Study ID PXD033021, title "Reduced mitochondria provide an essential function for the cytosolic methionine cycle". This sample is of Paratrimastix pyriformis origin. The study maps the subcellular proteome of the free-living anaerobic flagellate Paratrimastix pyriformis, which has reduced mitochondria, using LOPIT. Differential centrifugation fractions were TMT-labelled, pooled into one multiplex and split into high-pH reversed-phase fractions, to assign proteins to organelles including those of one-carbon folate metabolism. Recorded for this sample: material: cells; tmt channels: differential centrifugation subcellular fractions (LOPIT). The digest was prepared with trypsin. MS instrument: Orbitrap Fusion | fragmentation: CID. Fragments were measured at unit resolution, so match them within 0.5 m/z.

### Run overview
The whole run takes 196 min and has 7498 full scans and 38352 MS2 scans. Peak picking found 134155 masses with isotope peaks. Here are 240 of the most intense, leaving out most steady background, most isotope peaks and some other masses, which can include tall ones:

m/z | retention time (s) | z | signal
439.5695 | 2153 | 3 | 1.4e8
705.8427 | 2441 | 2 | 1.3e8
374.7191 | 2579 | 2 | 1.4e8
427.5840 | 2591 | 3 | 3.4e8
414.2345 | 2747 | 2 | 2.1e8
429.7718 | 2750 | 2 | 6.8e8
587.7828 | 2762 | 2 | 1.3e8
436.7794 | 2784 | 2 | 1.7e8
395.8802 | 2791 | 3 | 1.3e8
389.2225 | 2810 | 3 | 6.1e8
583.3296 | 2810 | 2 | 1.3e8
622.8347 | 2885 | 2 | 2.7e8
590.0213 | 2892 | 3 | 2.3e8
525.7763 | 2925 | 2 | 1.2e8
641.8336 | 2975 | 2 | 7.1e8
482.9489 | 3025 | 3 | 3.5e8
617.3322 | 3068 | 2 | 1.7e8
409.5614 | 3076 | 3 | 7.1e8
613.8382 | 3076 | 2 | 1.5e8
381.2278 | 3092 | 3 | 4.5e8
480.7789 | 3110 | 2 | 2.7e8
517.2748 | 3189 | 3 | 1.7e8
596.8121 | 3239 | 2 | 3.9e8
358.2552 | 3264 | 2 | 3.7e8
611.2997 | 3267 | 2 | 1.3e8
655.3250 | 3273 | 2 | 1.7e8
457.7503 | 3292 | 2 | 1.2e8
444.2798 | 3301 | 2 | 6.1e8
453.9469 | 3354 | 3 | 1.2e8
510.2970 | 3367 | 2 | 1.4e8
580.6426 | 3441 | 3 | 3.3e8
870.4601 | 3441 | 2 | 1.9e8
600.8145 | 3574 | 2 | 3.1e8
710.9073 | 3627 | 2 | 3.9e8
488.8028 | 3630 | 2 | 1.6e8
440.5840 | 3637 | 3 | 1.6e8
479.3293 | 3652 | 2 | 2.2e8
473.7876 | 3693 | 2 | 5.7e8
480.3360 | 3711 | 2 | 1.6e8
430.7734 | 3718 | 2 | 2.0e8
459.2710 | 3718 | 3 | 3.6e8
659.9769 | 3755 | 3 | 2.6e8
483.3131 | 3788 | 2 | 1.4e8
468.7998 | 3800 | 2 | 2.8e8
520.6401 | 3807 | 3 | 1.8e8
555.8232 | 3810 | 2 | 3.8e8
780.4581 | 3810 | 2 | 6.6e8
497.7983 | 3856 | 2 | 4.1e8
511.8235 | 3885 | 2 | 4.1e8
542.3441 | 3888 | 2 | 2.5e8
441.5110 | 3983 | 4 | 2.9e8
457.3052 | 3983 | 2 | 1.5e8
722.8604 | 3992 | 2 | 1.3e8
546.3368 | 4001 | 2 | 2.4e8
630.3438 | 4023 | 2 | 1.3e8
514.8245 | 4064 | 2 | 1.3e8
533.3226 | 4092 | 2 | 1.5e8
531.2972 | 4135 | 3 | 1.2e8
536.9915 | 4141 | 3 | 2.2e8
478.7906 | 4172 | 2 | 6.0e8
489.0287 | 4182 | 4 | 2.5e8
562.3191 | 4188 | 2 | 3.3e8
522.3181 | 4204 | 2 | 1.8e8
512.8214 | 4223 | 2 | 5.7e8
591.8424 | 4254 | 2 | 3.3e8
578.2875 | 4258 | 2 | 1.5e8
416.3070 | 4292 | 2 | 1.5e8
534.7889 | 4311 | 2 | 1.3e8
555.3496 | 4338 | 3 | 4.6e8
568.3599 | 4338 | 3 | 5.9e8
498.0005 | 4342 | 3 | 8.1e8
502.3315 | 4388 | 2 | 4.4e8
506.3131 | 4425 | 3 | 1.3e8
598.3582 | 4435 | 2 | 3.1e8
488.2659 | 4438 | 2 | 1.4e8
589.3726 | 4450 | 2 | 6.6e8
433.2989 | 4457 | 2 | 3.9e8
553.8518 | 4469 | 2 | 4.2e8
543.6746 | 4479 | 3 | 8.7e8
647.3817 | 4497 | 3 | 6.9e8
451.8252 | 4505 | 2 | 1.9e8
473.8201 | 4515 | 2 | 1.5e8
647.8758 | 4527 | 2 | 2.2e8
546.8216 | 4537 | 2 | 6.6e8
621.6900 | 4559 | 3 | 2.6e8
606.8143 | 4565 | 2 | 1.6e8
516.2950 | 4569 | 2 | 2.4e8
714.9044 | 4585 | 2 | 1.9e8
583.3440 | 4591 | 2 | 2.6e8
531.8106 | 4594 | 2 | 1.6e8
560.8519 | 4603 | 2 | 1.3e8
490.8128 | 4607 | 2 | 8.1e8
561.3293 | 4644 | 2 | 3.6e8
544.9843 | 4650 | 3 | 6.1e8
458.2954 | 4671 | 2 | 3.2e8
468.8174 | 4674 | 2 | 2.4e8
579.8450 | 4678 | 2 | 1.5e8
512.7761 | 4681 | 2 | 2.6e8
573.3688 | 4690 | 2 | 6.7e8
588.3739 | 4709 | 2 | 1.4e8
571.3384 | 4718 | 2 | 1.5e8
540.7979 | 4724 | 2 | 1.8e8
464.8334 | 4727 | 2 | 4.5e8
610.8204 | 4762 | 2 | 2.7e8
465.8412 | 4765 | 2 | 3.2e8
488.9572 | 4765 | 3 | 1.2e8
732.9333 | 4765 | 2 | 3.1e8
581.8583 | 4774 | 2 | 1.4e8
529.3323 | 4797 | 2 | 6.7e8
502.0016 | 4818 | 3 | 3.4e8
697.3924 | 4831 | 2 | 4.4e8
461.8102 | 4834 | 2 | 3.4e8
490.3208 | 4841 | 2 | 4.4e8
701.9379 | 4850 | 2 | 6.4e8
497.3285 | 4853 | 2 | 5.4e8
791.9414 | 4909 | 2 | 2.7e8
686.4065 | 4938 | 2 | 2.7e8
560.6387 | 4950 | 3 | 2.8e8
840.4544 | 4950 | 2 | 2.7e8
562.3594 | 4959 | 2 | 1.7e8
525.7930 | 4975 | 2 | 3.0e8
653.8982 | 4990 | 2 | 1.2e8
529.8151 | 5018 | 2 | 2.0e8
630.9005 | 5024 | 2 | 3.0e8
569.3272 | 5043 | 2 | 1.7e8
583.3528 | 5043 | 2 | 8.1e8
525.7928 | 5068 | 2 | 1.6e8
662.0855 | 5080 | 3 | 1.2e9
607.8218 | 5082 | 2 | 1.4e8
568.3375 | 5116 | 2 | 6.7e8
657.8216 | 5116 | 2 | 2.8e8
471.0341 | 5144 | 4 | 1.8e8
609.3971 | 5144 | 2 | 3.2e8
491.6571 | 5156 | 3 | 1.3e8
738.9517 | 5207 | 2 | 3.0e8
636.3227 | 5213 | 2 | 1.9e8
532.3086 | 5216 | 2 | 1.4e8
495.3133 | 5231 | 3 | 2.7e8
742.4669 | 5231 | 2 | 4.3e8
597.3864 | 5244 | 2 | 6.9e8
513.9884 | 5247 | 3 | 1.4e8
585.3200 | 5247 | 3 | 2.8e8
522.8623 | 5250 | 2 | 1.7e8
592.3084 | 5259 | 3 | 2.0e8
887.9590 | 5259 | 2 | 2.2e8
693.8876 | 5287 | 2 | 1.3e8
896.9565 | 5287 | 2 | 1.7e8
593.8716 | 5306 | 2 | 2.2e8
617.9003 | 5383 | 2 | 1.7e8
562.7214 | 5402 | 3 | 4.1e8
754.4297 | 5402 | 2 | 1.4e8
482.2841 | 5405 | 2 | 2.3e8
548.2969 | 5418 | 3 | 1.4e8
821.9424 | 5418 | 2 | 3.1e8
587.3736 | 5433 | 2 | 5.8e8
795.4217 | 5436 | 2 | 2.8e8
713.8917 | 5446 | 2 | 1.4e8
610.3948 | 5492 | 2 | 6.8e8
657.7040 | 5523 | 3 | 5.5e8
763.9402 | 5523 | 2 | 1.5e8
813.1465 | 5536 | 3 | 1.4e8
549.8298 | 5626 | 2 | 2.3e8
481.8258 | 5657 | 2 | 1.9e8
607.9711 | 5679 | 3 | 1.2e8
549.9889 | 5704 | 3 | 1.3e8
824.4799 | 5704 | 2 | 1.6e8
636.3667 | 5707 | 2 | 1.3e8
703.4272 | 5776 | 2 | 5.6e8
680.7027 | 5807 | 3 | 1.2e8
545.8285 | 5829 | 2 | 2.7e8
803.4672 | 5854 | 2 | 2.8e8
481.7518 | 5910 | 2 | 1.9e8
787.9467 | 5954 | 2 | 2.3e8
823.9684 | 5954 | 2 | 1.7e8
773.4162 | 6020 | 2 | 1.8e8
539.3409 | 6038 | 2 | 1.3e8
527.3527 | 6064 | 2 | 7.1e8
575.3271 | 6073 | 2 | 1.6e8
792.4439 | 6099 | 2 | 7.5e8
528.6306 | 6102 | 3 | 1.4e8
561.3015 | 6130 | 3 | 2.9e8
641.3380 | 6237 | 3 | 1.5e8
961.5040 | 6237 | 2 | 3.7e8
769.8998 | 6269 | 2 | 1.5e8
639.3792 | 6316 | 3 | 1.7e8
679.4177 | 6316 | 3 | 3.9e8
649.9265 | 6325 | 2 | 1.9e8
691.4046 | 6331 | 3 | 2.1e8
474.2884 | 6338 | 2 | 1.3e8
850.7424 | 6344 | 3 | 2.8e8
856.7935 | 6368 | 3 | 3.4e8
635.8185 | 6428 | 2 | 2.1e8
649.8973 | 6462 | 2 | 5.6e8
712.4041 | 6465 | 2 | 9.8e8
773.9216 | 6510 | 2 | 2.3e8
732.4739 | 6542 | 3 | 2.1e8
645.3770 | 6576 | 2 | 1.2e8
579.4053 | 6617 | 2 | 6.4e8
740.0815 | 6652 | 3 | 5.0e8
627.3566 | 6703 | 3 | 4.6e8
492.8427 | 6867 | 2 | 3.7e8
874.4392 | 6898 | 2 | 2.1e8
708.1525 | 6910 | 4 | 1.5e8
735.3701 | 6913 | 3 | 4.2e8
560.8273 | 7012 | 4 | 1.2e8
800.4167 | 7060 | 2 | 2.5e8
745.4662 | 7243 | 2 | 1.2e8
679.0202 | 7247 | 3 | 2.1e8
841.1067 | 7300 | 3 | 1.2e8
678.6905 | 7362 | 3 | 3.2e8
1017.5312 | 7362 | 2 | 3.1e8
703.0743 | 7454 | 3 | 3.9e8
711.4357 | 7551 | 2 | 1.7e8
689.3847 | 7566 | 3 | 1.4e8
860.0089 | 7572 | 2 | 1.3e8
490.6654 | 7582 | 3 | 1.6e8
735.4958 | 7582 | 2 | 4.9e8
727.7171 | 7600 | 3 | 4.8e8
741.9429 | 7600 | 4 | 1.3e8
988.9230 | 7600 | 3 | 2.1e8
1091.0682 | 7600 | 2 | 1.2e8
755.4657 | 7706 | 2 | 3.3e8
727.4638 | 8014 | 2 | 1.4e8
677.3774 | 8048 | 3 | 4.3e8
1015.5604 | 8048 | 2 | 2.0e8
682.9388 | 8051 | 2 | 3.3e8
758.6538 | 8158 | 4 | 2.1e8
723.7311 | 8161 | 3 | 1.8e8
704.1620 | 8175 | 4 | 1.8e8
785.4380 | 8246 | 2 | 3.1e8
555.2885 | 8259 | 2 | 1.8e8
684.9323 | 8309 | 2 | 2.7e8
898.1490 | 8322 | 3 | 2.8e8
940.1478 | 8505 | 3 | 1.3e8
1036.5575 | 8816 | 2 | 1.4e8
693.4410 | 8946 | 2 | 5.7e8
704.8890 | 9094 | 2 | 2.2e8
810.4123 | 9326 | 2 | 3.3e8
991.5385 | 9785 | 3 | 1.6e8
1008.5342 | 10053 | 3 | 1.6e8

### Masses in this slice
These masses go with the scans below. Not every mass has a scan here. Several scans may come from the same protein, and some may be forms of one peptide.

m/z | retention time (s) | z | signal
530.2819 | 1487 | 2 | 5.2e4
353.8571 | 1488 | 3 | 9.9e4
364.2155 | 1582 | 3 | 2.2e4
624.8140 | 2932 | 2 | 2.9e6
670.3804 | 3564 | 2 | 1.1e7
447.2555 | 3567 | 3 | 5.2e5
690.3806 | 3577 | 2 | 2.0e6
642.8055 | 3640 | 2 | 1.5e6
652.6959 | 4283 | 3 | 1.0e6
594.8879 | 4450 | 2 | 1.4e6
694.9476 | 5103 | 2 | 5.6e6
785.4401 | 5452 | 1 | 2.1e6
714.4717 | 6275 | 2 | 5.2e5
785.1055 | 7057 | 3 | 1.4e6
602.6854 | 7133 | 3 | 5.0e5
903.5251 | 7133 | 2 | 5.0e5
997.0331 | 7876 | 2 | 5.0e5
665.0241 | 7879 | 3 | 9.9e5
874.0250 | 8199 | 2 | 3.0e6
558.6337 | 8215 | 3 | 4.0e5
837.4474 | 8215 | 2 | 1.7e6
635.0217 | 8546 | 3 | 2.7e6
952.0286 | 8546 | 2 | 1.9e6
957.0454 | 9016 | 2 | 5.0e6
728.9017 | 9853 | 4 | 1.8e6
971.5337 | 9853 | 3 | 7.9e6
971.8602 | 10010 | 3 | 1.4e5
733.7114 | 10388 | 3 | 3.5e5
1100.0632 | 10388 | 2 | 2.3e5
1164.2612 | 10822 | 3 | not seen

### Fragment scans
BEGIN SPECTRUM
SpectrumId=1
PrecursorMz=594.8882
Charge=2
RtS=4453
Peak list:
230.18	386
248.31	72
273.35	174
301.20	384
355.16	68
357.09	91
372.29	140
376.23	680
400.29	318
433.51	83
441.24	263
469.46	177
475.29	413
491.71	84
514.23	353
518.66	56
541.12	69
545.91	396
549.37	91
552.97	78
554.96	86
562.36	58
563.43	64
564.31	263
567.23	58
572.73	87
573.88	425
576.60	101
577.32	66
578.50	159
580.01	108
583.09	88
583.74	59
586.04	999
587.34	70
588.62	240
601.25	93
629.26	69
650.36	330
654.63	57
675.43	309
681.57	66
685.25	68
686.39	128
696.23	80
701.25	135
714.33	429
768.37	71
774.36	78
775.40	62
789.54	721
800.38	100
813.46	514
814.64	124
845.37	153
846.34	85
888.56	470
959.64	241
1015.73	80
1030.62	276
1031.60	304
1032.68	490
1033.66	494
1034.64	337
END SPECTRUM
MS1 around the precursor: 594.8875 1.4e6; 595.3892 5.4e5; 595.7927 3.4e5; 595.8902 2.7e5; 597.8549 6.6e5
Match: [TMT6plex]-AVNSLVK[TMT6plex]
How sure: probable, 95%
Identified fragments:
m/z 301.20: b1
m/z 372.29: a2
m/z 376.23: y1
m/z 400.29: b2
m/z 475.29: y2
m/z 514.23: b3
m/z 586.04: p-H2O++
m/z 601.25: b4
m/z 675.43: y4
m/z 686.39: a5
m/z 714.33: b5
m/z 789.54: y5
m/z 813.46: b6
m/z 814.64: b6 isotope
m/z 888.56: y6

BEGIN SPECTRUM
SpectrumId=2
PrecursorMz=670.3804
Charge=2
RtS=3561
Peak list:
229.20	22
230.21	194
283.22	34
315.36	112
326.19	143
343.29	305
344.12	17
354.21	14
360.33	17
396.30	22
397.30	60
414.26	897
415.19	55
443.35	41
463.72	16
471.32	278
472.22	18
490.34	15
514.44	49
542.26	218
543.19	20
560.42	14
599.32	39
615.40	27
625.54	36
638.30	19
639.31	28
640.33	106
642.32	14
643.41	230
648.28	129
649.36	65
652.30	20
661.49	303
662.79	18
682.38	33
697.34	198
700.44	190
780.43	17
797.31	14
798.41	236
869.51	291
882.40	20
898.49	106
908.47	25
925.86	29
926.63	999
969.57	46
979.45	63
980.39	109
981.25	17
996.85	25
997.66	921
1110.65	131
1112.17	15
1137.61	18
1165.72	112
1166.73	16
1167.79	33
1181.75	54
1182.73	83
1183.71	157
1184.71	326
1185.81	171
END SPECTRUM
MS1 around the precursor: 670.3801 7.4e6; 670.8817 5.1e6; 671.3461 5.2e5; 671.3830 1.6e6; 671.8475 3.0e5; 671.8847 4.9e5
Match: [TMT6plex]-LQATGPEAPAR
How sure: secure, 99%
Identified fragments:
m/z 229.20: y2-NH3
m/z 315.36: a1
m/z 326.19: y3-NH3
m/z 343.29: b1 or y3
m/z 396.30: y4-H2O
m/z 397.30: y4-NH3
m/z 414.26: y4
m/z 415.19: y4 isotope
m/z 443.35: a2
m/z 471.32: b2
m/z 472.22: b2 isotope
m/z 514.44: a3
m/z 542.26: b3
m/z 543.19: b3 isotope
m/z 615.40: a4
m/z 625.54: b4-H2O
m/z 640.33: y6
m/z 643.41: b4
m/z 661.49: p-H2O++
m/z 682.38: b5-H2O
m/z 697.34: y7
m/z 700.44: b5
m/z 798.41: y8
m/z 869.51: y9
m/z 898.49: a7
m/z 908.47: b7-H2O
m/z 926.63: b7
m/z 969.57: a8
m/z 997.66: y10 or b8
m/z 1165.72: b10
m/z 1166.73: b10 isotope

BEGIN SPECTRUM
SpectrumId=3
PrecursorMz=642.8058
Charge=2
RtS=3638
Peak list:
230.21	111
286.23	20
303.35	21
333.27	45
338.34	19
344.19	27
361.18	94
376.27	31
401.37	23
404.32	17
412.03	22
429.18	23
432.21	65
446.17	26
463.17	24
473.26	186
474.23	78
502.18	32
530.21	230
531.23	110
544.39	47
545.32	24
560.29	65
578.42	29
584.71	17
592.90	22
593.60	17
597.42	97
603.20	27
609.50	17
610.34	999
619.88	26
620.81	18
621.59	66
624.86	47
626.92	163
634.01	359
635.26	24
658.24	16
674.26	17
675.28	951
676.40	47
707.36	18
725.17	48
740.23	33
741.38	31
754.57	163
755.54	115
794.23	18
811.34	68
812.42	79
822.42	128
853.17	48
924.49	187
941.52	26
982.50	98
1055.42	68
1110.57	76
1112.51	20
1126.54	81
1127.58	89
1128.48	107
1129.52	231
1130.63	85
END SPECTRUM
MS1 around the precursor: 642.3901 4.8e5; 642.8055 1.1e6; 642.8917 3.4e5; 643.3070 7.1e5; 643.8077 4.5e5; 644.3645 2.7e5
Match: [Acetyl]-ADFFSSGGLWR
How sure: uncertain, 45%
Other candidates: [Acetyl]-ADFSFSGGLWR [uncertain, 40%]
The order of two neighbouring residues is in doubt.
Identified fragments (first sequence):
m/z 344.19: y2-NH3
m/z 361.18: y2
m/z 376.27: b3
m/z 610.34: b5
m/z 634.01: p-H2O++
m/z 675.28: y6
m/z 676.40: y6 isotope
m/z 811.34: b8
m/z 924.49: b9
m/z 1110.57: b10

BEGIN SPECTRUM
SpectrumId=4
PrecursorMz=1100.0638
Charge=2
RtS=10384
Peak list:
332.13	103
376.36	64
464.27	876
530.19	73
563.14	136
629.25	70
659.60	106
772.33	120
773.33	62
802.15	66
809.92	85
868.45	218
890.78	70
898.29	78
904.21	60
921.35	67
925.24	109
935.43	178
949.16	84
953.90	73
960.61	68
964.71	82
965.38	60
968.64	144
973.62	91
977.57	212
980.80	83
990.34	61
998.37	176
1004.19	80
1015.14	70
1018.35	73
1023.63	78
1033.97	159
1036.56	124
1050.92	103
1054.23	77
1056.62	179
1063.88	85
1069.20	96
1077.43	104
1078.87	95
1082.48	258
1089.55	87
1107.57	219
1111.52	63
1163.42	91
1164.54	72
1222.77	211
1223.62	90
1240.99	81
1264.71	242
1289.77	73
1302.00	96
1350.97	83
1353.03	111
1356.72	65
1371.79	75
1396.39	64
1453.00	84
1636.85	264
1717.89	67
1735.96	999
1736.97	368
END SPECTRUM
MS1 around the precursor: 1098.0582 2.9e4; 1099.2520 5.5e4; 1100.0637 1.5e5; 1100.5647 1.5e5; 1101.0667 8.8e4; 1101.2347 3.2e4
Match: [TMT6plex]-SVQDLYTADPFGLVPYAN
How sure: probable, 90%
Identified fragments:
m/z 464.27: y4
m/z 563.14: y5
m/z 659.60: b4
m/z 772.33: b5
m/z 773.33: b5 isotope
m/z 935.43: b6
m/z 960.61: y9-NH3
m/z 977.57: y9
m/z 1036.56: b7
m/z 1089.55: b8-H2O
m/z 1107.57: b8
m/z 1163.42: y11
m/z 1164.54: y11 isotope
m/z 1222.77: b9
m/z 1223.62: b9 isotope
m/z 1264.71: y12
m/z 1636.85: b13
m/z 1717.89: b14-H2O
m/z 1735.96: b14
m/z 1736.97: b14 isotope

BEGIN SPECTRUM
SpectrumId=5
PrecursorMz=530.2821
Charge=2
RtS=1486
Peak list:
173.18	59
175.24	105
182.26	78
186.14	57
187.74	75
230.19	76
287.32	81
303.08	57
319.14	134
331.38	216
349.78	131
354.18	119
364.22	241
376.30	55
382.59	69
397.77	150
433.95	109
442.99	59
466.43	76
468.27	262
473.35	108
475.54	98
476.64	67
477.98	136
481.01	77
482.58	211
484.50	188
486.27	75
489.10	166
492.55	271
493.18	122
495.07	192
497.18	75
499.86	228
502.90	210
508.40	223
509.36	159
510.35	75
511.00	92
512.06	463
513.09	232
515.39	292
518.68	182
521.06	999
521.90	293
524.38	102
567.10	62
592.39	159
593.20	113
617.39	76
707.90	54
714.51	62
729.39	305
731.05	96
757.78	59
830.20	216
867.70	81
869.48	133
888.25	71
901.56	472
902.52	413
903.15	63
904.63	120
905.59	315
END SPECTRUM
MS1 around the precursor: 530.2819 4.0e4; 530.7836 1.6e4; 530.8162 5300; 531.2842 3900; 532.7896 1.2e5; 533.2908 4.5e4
Match: [TMT6plex]-THVC[Carbamidomethyl]ASR
How sure: probable, 95%
Identified fragments:
m/z 175.24: y1
m/z 331.38: b1
m/z 468.27: b2
m/z 493.18: y4
m/z 521.06: p-H2O++
m/z 592.39: y5
m/z 729.39: y6

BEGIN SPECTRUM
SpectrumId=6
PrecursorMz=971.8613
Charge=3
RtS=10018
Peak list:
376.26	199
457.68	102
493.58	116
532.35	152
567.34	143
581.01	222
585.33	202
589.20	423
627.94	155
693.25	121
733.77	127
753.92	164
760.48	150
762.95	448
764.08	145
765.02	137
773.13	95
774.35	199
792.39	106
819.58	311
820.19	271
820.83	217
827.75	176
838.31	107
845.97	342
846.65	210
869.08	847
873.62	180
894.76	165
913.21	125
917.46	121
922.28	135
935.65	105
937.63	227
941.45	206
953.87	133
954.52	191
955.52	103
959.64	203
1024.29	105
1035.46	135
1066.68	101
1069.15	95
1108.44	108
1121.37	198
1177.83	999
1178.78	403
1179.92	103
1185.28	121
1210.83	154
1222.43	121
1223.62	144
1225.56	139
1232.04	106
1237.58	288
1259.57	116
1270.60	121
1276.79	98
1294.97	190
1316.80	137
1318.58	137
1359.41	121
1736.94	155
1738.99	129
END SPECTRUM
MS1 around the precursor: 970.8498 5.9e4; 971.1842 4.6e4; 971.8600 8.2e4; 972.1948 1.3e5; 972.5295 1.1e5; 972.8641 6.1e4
Match: [TMT6plex]-SVQ[Deamidated]DLYTADPFGLVPYANSLGVK[TMT6plex]
How sure: favoured, 75%
Identified fragments:
m/z 376.26: y1
m/z 532.35: y3
m/z 589.20: y9++
m/z 753.92: b12-H2O++
m/z 762.95: b12++
m/z 819.58: b13++
m/z 845.97: y14++
m/z 846.65: y6
m/z 869.08: b14++
m/z 894.76: y15-H2O++
m/z 917.46: y7 or b15++
m/z 1177.83: y9
m/z 1178.78: y9 isotope
m/z 1185.28: y20++
m/z 1223.62: b9
m/z 1276.79: y10
m/z 1736.94: b14

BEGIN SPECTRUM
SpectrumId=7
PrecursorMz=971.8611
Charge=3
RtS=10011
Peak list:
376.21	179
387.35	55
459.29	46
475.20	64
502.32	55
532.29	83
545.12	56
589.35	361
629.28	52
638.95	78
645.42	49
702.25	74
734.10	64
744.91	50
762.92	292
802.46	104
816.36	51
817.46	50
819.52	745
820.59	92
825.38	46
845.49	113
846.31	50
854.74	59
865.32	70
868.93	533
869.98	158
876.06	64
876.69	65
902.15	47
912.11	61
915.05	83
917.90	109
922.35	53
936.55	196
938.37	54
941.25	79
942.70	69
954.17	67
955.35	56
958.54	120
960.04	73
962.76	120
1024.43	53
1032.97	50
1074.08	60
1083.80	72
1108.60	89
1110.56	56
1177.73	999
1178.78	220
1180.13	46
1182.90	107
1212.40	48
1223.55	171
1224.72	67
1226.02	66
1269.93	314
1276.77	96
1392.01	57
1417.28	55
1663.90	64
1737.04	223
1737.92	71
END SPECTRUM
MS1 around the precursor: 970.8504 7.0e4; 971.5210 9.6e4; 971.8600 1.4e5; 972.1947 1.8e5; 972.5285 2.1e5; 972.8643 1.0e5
Match: [TMT6plex]-SVQ[Deamidated]DLYTADPFGLVPYANSLGVK[TMT6plex]
How sure: probable, 90%
Identified fragments:
m/z 376.21: y1
m/z 459.29: y7++
m/z 475.20: y2
m/z 532.29: y3
m/z 589.35: y9++
m/z 638.95: y10++
m/z 645.42: y4
m/z 762.92: b12++
m/z 819.52: b13++
m/z 868.93: b14++
m/z 917.90: b15++
m/z 936.55: b6
m/z 1108.60: b8
m/z 1177.73: y9
m/z 1178.78: y9 isotope
m/z 1182.90: b20-H2O++
m/z 1223.55: b9
m/z 1224.72: b9 isotope
m/z 1269.93: b22++
m/z 1276.77: y10
m/z 1737.04: b14
m/z 1737.92: b14 isotope

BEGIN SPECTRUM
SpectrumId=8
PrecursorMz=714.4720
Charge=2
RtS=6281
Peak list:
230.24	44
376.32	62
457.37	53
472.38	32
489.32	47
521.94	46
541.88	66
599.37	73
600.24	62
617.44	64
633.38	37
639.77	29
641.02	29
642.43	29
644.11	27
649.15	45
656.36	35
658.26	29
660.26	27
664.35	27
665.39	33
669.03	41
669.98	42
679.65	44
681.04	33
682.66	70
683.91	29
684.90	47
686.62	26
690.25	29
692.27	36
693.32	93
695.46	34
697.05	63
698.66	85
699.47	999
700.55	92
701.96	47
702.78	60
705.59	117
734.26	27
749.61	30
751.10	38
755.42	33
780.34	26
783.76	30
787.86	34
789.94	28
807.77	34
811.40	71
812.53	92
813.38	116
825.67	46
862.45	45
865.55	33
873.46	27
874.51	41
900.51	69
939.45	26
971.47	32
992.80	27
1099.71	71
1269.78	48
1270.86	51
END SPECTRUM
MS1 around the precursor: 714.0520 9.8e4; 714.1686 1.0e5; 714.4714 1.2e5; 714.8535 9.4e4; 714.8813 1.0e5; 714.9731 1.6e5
Match: [TMT6plex]-VQAALVQLK[TMT6plex]
How sure: secure, 99%
Identified fragments:
m/z 376.32: y1
m/z 457.37: b2
m/z 472.38: y2-NH3
m/z 489.32: y2
m/z 617.44: y3
m/z 695.46: b5-NH3
m/z 699.47: y4-NH3
m/z 700.55: y4-NH3 isotope
m/z 705.59: p-H2O++
m/z 812.53: y5-NH3
m/z 1099.71: y8

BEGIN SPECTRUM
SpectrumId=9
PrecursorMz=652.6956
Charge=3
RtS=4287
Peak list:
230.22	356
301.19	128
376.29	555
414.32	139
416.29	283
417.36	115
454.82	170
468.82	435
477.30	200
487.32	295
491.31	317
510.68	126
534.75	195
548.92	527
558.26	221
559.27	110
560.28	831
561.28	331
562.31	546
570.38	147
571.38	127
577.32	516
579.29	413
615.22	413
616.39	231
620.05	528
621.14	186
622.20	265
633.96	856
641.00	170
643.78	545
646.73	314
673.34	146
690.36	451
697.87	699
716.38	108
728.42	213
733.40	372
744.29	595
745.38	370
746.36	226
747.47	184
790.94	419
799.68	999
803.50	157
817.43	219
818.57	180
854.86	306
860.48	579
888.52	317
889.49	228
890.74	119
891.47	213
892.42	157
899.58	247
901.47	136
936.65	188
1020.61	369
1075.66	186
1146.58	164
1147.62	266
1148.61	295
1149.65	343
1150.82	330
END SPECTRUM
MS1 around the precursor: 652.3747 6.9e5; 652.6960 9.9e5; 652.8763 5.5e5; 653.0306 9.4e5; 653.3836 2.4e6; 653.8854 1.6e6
Match: [TMT6plex]-ASVQLAHC[Carbamidomethyl]GLQADK[TMT6plex]
How sure: secure, 99%
Identified fragments:
m/z 301.19: b1
m/z 376.29: y1
m/z 468.82: b7++
m/z 487.32: b3
m/z 491.31: y2
m/z 510.68: y7++
m/z 548.92: b8++
m/z 562.31: y3
m/z 570.38: y8-H2O++
m/z 577.32: b9++
m/z 579.29: y8++
m/z 615.22: y9++ or b4
m/z 633.96: b10++
m/z 646.73: p-H2O+++
m/z 673.34: y4-NH3
m/z 690.36: y4
m/z 697.87: b11++
m/z 728.42: b5
m/z 733.40: b12++
m/z 790.94: b13++
m/z 803.50: y5
m/z 860.48: y6
m/z 936.65: b7
m/z 1020.61: y7

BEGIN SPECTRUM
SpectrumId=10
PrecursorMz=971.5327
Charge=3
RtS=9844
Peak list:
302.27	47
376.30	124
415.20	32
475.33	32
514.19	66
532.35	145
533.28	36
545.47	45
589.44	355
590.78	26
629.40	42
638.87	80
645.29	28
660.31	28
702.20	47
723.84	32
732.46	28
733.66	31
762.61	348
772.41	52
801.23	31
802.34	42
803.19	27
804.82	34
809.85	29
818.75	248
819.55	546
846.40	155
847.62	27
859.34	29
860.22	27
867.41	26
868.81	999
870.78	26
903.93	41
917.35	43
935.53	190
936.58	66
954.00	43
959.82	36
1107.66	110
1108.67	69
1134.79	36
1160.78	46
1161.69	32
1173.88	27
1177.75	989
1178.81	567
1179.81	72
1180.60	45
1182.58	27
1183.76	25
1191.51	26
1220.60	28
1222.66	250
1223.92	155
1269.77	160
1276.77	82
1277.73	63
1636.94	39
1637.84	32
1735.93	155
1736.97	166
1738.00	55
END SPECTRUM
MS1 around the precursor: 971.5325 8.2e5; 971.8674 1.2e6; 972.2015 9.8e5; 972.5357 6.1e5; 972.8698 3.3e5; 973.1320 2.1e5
Relative to scan 7, the neutral mass is about 0.99 Da lighter. Shared peaks include that scan's b14++, y1, y2, y3, y9, y9++, y10 and y10++.
Match: [TMT6plex]-SVQDLYTADPFGLVPYANSLGVK[TMT6plex]
How sure: secure, 99%
Identified fragments:
m/z 376.30: y1
m/z 475.33: y2
m/z 532.35: y3
m/z 533.28: y3 isotope
m/z 589.44: y9++
m/z 638.87: y10++
m/z 732.46: y5
m/z 762.61: b12++
m/z 772.41: b5
m/z 818.75: b13++
m/z 846.40: y6 or y14++
m/z 868.81: b14++
m/z 935.53: b6
m/z 936.58: b6 isotope
m/z 1107.66: b8
m/z 1108.67: b8 isotope
m/z 1134.79: b19++
m/z 1177.75: y9
m/z 1178.81: y9 isotope
m/z 1222.66: b9
m/z 1276.77: y10
m/z 1277.73: y10 isotope
m/z 1636.94: b13
m/z 1637.84: b13 isotope
m/z 1735.93: b14
m/z 1736.97: b14 isotope

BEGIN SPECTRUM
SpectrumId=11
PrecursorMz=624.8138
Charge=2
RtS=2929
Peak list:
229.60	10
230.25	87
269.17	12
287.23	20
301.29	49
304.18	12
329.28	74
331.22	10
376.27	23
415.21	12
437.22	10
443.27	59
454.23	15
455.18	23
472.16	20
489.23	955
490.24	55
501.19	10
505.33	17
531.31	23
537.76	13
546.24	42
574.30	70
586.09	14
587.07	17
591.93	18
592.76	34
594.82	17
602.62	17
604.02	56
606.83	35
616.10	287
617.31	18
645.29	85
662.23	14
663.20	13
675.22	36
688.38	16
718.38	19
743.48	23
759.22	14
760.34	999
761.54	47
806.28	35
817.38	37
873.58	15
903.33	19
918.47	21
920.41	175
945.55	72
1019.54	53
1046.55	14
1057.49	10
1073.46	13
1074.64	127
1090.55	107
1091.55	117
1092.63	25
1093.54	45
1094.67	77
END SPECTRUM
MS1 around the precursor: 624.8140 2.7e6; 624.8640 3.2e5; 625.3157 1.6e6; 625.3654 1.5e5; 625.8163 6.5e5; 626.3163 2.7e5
Match: [TMT6plex]-VNMADGQER
How sure: secure, 99%
Identified fragments:
m/z 301.29: a1
m/z 304.18: y2
m/z 329.28: b1
m/z 443.27: b2
m/z 472.16: y4-NH3
m/z 489.23: y4
m/z 490.24: y4 isotope
m/z 546.24: a3
m/z 574.30: b3
m/z 616.10: p-H2O++
m/z 645.29: b4
m/z 675.22: y6
m/z 743.48: b5-NH3
m/z 760.34: b5
m/z 761.54: b5 isotope
m/z 806.28: y7
m/z 817.38: b6
m/z 920.41: y8
m/z 945.55: b7
m/z 1074.64: b8

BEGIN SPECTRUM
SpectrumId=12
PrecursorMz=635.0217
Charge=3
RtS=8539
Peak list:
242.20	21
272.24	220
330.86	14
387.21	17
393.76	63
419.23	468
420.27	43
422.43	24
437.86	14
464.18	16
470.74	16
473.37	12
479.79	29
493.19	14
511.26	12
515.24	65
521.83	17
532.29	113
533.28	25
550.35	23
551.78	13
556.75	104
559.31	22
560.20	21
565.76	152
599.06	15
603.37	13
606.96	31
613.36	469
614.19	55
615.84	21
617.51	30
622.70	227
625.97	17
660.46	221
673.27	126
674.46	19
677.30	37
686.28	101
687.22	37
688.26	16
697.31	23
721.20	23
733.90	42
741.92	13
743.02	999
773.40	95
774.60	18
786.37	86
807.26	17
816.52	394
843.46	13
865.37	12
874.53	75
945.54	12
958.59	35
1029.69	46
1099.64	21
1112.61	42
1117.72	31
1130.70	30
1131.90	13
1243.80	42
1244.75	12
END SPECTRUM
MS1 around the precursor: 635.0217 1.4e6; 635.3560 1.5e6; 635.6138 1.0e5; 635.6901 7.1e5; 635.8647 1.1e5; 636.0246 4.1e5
Match: [TMT6plex]-NDTLLGDATIQLFPR
How sure: secure, 99%
Identified fragments:
m/z 272.24: y2
m/z 419.23: y3
m/z 420.27: y3 isotope
m/z 479.79: b7++
m/z 532.29: y4
m/z 533.28: y4 isotope
m/z 550.35: y10-H2O++
m/z 556.75: b9-H2O++
m/z 559.31: y10++
m/z 565.76: b9++
m/z 606.96: y11-H2O++
m/z 613.36: b10-H2O++
m/z 615.84: y11++
m/z 622.70: b10++
m/z 660.46: y5
m/z 673.27: b4
m/z 674.46: b4 isotope
m/z 686.28: b11++
m/z 733.90: b12-H2O++
m/z 743.02: b12++
m/z 773.40: y6
m/z 774.60: y6 isotope
m/z 786.37: b5
m/z 816.52: b13++
m/z 874.53: y7
m/z 945.54: y8
m/z 958.59: b7
m/z 1029.69: b8
m/z 1099.64: y10-H2O
m/z 1112.61: b9-H2O
m/z 1117.72: y10
m/z 1130.70: b9
m/z 1131.90: b9 isotope
m/z 1243.80: b10
m/z 1244.75: b10 isotope

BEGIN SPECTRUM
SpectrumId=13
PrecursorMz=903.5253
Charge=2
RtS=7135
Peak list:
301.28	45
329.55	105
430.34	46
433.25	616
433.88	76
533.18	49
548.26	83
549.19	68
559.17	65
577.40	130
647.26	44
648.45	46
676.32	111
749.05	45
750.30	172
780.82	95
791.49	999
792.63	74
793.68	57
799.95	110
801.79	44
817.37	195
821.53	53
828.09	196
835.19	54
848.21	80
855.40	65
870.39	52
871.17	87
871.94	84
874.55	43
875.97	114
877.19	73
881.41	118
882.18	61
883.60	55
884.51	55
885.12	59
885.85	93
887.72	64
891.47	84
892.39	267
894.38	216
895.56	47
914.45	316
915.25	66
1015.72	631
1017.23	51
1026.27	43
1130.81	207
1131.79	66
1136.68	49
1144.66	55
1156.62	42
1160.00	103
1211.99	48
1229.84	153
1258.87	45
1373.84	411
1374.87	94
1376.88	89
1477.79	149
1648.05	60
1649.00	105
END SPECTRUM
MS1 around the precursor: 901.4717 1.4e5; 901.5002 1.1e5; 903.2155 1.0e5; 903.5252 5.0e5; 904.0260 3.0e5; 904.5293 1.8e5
Match: [TMT6plex]-VTFVDTPGLVDGK[TMT6plex]
How sure: secure, 99%
Identified fragments:
m/z 301.28: a1
m/z 329.55: b1
m/z 430.34: b2
m/z 433.25: y2
m/z 548.26: y3
m/z 577.40: b3
m/z 647.26: y4
m/z 648.45: a4
m/z 676.32: b4
m/z 791.49: b5
m/z 792.63: b5 isotope
m/z 817.37: y6
m/z 874.55: b6-H2O
m/z 892.39: b6
m/z 894.38: p-H2O++
m/z 914.45: y7
m/z 915.25: y7 isotope
m/z 1015.72: y8
m/z 1130.81: y9
m/z 1229.84: y10
m/z 1258.87: b10
m/z 1373.84: b11
m/z 1374.87: b11 isotope
m/z 1376.88: y11
m/z 1477.79: y12

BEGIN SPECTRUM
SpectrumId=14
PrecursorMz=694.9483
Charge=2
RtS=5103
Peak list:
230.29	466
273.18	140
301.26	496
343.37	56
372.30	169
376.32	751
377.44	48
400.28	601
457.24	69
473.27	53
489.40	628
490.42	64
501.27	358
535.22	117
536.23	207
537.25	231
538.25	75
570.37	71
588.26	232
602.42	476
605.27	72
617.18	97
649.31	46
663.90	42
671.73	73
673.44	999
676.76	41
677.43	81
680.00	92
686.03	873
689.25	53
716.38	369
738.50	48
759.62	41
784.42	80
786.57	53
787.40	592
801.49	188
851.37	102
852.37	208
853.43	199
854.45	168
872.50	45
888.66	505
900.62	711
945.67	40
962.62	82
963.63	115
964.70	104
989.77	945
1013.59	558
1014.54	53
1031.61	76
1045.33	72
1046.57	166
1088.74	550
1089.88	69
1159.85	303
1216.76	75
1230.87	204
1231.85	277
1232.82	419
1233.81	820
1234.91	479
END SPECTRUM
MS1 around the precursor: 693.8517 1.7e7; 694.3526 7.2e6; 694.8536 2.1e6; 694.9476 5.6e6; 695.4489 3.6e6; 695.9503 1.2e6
Match: [TMT6plex]-AVTSQALLK[TMT6plex]
How sure: secure, 99%
Identified fragments:
m/z 273.18: a1
m/z 301.26: b1
m/z 372.30: a2
m/z 376.32: y1
m/z 377.44: y1 isotope
m/z 400.28: b2
m/z 473.27: a3
m/z 489.40: y2
m/z 490.42: y2 isotope
m/z 501.27: b3
m/z 570.37: b4-H2O
m/z 588.26: b4
m/z 602.42: y3
m/z 673.44: y4
m/z 686.03: p-H2O++
m/z 716.38: b5
m/z 784.42: y5-NH3
m/z 787.40: b6
m/z 801.49: y5
m/z 872.50: a7
m/z 888.66: y6
m/z 900.62: b7
m/z 989.77: y7
m/z 1013.59: b8
m/z 1014.54: b8 isotope
m/z 1088.74: y8
m/z 1089.88: y8 isotope

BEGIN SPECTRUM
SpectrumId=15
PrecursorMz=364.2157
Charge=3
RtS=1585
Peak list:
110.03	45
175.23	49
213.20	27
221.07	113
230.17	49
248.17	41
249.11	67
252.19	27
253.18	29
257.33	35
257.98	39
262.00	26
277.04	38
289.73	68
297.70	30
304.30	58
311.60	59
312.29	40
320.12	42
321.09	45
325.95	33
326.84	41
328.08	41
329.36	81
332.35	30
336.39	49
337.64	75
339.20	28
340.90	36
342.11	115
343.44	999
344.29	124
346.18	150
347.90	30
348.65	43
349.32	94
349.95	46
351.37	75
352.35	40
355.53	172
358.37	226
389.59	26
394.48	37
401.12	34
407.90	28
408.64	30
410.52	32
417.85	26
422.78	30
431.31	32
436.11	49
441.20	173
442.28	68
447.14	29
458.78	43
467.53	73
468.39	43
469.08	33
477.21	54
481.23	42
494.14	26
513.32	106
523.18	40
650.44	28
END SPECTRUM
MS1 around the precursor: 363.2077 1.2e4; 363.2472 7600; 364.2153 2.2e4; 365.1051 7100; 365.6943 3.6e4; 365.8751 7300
Match: [TMT6plex]-LVAHHER
How sure: probable, 95%
Identified fragments:
m/z 110.03: imm. H
m/z 175.23: y1
m/z 221.07: y3++
m/z 304.30: y2
m/z 343.44: b1
m/z 358.37: p-H2O+++
m/z 441.20: y3
m/z 513.32: b3
m/z 650.44: b4

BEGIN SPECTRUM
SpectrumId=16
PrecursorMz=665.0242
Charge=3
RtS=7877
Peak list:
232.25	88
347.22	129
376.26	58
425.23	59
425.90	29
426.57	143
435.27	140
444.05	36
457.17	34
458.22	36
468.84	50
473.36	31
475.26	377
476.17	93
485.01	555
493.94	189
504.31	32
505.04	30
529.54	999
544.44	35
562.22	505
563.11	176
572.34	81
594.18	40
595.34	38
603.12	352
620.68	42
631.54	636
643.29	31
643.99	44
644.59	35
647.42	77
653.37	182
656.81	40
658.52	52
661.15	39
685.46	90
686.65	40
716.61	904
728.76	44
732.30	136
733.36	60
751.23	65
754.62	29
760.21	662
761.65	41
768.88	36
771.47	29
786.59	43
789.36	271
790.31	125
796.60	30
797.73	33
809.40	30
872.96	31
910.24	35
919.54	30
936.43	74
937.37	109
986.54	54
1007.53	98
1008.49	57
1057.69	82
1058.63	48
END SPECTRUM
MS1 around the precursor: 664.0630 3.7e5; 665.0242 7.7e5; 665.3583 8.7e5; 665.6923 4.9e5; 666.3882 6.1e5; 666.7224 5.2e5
Match: [TMT6plex]-N[Deamidated]GVALTTVAFGAVSQDGR
How sure: secure, 98%
Identified fragments:
m/z 232.25: y2
m/z 347.22: y3
m/z 458.22: y4-NH3
m/z 468.84: y9++
m/z 473.36: a3
m/z 475.26: y4
m/z 476.17: y4 isotope
m/z 493.94: b8++
m/z 504.31: y10++
m/z 529.54: b9++
m/z 562.22: y5
m/z 563.11: y5 isotope
m/z 572.34: b4
m/z 603.12: b10++
m/z 631.54: b11++
m/z 685.46: b5
m/z 686.65: b5 isotope
m/z 716.61: b13++
m/z 732.30: y7
m/z 733.36: y7 isotope
m/z 760.21: b14++
m/z 771.47: y8-H2O
m/z 786.59: b6
m/z 789.36: y8
m/z 790.31: y8 isotope
m/z 796.60: y16++
m/z 936.43: y9
m/z 986.54: b8
m/z 1007.53: y10
m/z 1008.49: y10 isotope
m/z 1057.69: b9
m/z 1058.63: b9 isotope

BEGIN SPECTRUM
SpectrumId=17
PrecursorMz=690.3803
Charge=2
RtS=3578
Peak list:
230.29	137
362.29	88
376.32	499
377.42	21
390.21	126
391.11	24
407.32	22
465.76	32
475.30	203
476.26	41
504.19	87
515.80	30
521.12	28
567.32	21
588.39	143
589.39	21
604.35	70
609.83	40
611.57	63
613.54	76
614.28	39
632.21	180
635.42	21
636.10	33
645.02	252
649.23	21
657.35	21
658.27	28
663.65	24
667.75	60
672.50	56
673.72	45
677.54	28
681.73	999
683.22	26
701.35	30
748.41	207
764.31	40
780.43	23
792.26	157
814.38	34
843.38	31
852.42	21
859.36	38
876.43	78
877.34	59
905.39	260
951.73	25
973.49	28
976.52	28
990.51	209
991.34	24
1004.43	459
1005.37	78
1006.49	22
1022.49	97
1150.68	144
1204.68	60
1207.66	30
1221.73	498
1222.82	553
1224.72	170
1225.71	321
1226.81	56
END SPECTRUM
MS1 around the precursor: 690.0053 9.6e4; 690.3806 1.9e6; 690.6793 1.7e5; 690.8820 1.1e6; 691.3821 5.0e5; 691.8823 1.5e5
Match: [TMT6plex]-C[Carbamidomethyl]NQC[Carbamidomethyl]LVK[TMT6plex]
How sure: secure, 99%
Identified fragments:
m/z 362.29: a1
m/z 376.32: y1
m/z 377.42: y1 isotope
m/z 390.21: b1
m/z 391.11: b1 isotope
m/z 475.30: y2
m/z 504.19: b2
m/z 588.39: y3
m/z 589.39: y3 isotope
m/z 604.35: a3
m/z 614.28: b3-H2O
m/z 632.21: b3
m/z 681.73: p-H2O++
m/z 748.41: y4
m/z 764.31: a4
m/z 792.26: b4
m/z 859.36: y5-NH3
m/z 876.43: y5
m/z 905.39: b5
m/z 973.49: y6-NH3
m/z 990.51: y6
m/z 991.34: y6 isotope
m/z 1004.43: b6
m/z 1005.37: b6 isotope

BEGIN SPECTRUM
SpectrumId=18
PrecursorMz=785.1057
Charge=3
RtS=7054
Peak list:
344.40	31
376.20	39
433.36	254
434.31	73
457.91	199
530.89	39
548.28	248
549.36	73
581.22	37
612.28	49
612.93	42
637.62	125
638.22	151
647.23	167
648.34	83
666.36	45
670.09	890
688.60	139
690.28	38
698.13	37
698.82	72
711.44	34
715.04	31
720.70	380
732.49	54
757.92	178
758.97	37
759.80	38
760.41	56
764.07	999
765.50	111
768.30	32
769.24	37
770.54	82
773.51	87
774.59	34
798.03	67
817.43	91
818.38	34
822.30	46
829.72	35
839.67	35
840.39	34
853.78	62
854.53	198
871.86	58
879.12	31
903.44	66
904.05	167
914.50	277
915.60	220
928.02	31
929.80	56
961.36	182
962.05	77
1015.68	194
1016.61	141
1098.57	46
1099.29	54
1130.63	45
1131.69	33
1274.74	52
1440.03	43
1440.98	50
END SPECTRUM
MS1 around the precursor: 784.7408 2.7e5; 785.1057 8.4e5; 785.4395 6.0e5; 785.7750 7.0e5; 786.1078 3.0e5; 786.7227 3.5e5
Against scan 13, this peptide measures about 547.26 Da heavier. Recurring here: scan 13's y2, y3, y4, y6, y7, y8 and y9.
Match: [TMT6plex]-RFPM[Oxidation]VTFVDTPGLVDGK[TMT6plex]
How sure: secure, 99%
Identified fragments:
m/z 376.20: y1
m/z 433.36: y2
m/z 434.31: y2 isotope
m/z 457.91: y7++
m/z 548.28: y3
m/z 549.36: y3 isotope
m/z 647.23: y4
m/z 648.34: y4 isotope
m/z 670.09: b9++
m/z 688.60: y11++
m/z 720.70: b10++
m/z 817.43: y6
m/z 818.38: y6 isotope
m/z 903.44: b14++
m/z 914.50: y7
m/z 961.36: b15++
m/z 1015.68: y8
m/z 1016.61: y8 isotope
m/z 1130.63: y9
m/z 1131.69: y9 isotope

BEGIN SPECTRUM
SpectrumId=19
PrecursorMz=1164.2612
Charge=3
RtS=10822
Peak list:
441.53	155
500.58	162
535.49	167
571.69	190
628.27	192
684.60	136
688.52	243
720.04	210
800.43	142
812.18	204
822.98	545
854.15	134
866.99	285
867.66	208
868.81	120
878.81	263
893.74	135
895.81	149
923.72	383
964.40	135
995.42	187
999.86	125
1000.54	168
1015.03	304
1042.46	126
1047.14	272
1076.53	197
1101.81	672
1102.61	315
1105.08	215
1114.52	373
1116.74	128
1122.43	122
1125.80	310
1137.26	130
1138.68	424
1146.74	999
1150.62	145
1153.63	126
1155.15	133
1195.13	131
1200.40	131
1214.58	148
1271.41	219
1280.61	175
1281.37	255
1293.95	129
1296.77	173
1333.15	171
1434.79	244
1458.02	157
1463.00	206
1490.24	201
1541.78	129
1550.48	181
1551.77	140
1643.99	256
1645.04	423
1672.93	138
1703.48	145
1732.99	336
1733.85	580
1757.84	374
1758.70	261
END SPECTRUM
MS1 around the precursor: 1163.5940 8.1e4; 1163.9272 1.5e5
Match: [TMT6plex]-LC[Carbamidomethyl]ALIEATGDADAIIPSGGGYLPTSSFYLMR isolated at M+2
How sure: probable, 90%
Identified fragments:
m/z 866.99: y16++
m/z 923.72: y17++
m/z 999.86: b18++
m/z 1101.81: b8 or y9
m/z 1280.61: y25++
m/z 1293.95: b24++
m/z 1434.79: y12
m/z 1643.99: b14
m/z 1732.99: y16

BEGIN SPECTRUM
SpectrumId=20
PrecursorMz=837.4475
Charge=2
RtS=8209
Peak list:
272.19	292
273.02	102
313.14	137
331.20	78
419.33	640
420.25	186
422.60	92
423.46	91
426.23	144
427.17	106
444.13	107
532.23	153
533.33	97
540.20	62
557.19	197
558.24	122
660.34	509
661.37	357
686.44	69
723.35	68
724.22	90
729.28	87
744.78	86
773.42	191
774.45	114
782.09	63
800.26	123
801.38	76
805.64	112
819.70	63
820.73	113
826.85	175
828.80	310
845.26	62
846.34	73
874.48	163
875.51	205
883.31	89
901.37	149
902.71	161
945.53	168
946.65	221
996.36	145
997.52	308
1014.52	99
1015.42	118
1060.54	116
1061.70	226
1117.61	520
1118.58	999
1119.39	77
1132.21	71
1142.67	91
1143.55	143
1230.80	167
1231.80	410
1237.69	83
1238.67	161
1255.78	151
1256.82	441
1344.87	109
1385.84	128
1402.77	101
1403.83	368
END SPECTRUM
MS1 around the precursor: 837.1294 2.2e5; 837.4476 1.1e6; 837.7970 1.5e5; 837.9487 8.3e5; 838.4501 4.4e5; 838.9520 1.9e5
Relative to scan 12, the neutral mass is about 229.16 Da lighter. Shared peaks include that scan's y2, y3, y4, y5, y6, y7, y8 and y10. Shifted by that mass: that scan's b4 to 444.13, b5 to 557.19, b7 to 729.28, b8 to 800.26, b9 to 901.37.
Match: NDTLLGDATIQLFPR
How sure: secure, 99%
Identified fragments:
m/z 272.19: y2
m/z 313.14: b3-H2O
m/z 331.20: b3
m/z 419.33: y3
m/z 420.25: y3 isotope
m/z 426.23: b4-H2O
m/z 444.13: b4
m/z 532.23: y4
m/z 540.20: b5-NH3
m/z 557.19: b5
m/z 660.34: y5
m/z 723.35: y13++
m/z 729.28: b7
m/z 773.42: y6
m/z 774.45: y6 isotope
m/z 800.26: b8
m/z 801.38: b8 isotope
m/z 828.80: p-H2O++
m/z 874.48: y7
m/z 883.31: b9-H2O
m/z 901.37: b9
m/z 945.53: y8
m/z 1014.52: b10
m/z 1060.54: y9
m/z 1117.61: y10
m/z 1142.67: b11
m/z 1230.80: y11
m/z 1237.69: b12-H2O
m/z 1238.67: b12-NH3
m/z 1255.78: b12
m/z 1402.77: b13

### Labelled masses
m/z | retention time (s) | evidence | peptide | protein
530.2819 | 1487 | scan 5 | [TMT6plex]-THVC[Carbamidomethyl]ASR | G domain-containing protein (A0ABQ8UYD6)
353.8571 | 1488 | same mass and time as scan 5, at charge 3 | [TMT6plex]-THVC[Carbamidomethyl]ASR | G domain-containing protein (A0ABQ8UYD6)
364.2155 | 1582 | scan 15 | [TMT6plex]-LVAHHER | NADH:flavin oxidoreductase (A0ABQ8UNS5)
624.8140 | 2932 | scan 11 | [TMT6plex]-VNMADGQER | NADH:flavin oxidoreductase (A0ABQ8UNS5)
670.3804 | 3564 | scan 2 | [TMT6plex]-LQATGPEAPAR | Ubiquitin hydrolase (A0ABQ8UTZ8)
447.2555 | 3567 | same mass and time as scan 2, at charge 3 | [TMT6plex]-LQATGPEAPAR | Ubiquitin hydrolase (A0ABQ8UTZ8)
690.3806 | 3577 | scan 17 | [TMT6plex]-C[Carbamidomethyl]NQC[Carbamidomethyl]LVK[TMT6plex] | NADH:flavin oxidoreductase (A0ABQ8UNS5)
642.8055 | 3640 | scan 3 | [Acetyl]-ADFFSSGGLWR (only a guess) | Autophagy protein 5 (A0ABQ8UMW9), if the peptide is right
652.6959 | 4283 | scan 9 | [TMT6plex]-ASVQLAHC[Carbamidomethyl]GLQADK[TMT6plex] | NADH:flavin oxidoreductase (A0ABQ8UNS5)
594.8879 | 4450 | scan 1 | [TMT6plex]-AVNSLVK[TMT6plex] | Autophagy protein 5 (A0ABQ8UMW9)
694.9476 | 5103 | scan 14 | [TMT6plex]-AVTSQALLK[TMT6plex] | Ubiquitin hydrolase (A0ABQ8UTZ8)
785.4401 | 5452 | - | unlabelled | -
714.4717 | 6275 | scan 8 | [TMT6plex]-VQAALVQLK[TMT6plex] | G domain-containing protein (A0ABQ8UYD6)
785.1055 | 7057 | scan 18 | [TMT6plex]-RFPM[Oxidation]VTFVDTPGLVDGK[TMT6plex] | G domain-containing protein (A0ABQ8UYD6)
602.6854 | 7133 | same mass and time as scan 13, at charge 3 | [TMT6plex]-VTFVDTPGLVDGK[TMT6plex] | G domain-containing protein (A0ABQ8UYD6)
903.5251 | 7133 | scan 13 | [TMT6plex]-VTFVDTPGLVDGK[TMT6plex] | G domain-containing protein (A0ABQ8UYD6)
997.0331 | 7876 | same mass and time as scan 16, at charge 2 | [TMT6plex]-N[Deamidated]GVALTTVAFGAVSQDGR | NADH:flavin oxidoreductase (A0ABQ8UNS5)
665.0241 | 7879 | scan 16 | [TMT6plex]-N[Deamidated]GVALTTVAFGAVSQDGR | NADH:flavin oxidoreductase (A0ABQ8UNS5)
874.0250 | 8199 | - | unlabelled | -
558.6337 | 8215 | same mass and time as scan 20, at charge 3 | NDTLLGDATIQLFPR | G domain-containing protein (A0ABQ8UYD6)
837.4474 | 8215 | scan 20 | NDTLLGDATIQLFPR | G domain-containing protein (A0ABQ8UYD6)
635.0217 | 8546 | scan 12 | [TMT6plex]-NDTLLGDATIQLFPR | G domain-containing protein (A0ABQ8UYD6)
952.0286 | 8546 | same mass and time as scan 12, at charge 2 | [TMT6plex]-NDTLLGDATIQLFPR | G domain-containing protein (A0ABQ8UYD6)
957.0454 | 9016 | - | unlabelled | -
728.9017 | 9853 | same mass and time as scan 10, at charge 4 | [TMT6plex]-SVQDLYTADPFGLVPYANSLGVK[TMT6plex] | G domain-containing protein (A0ABQ8UYD6)
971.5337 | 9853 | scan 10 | [TMT6plex]-SVQDLYTADPFGLVPYANSLGVK[TMT6plex] | G domain-containing protein (A0ABQ8UYD6)
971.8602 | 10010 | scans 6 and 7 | [TMT6plex]-SVQ[Deamidated]DLYTADPFGLVPYANSLGVK[TMT6plex] | G domain-containing protein (A0ABQ8UYD6)
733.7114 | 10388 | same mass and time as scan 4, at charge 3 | [TMT6plex]-SVQDLYTADPFGLVPYAN | G domain-containing protein (A0ABQ8UYD6)
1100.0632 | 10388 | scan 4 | [TMT6plex]-SVQDLYTADPFGLVPYAN | G domain-containing protein (A0ABQ8UYD6)
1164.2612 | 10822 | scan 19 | [TMT6plex]-LC[Carbamidomethyl]ALIEATGDADAIIPSGGGYLPTSSFYLMR isolated at M+2 | NADH:flavin oxidoreductase (A0ABQ8UNS5)

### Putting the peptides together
- Scans 2 and 14: 2 peptides of Ubiquitin hydrolase (PAPYR_2143, A0ABQ8UTZ8). These scans cover residues 439-447 and 822-832 of its 1074 residues.
- Scans 4, 5, 7, 8, 10, 12, 13, 18 and 20: 7 peptides of G domain-containing protein (PAPYR_382, A0ABQ8UYD6). These scans cover residues 85-107, 161-175, 191-197, 200-216 and 338-346 of its 507 residues. Scan 6 may belong here too.
- Scans 9, 11, 15, 16, 17 and 19: 6 peptides of NADH:flavin oxidoreductase (PAPYR_4020, A0ABQ8UNS5). These scans cover residues 132-138, 142-159, 189-202, 311-319, 329-359 and 467-473 of its 1690 residues.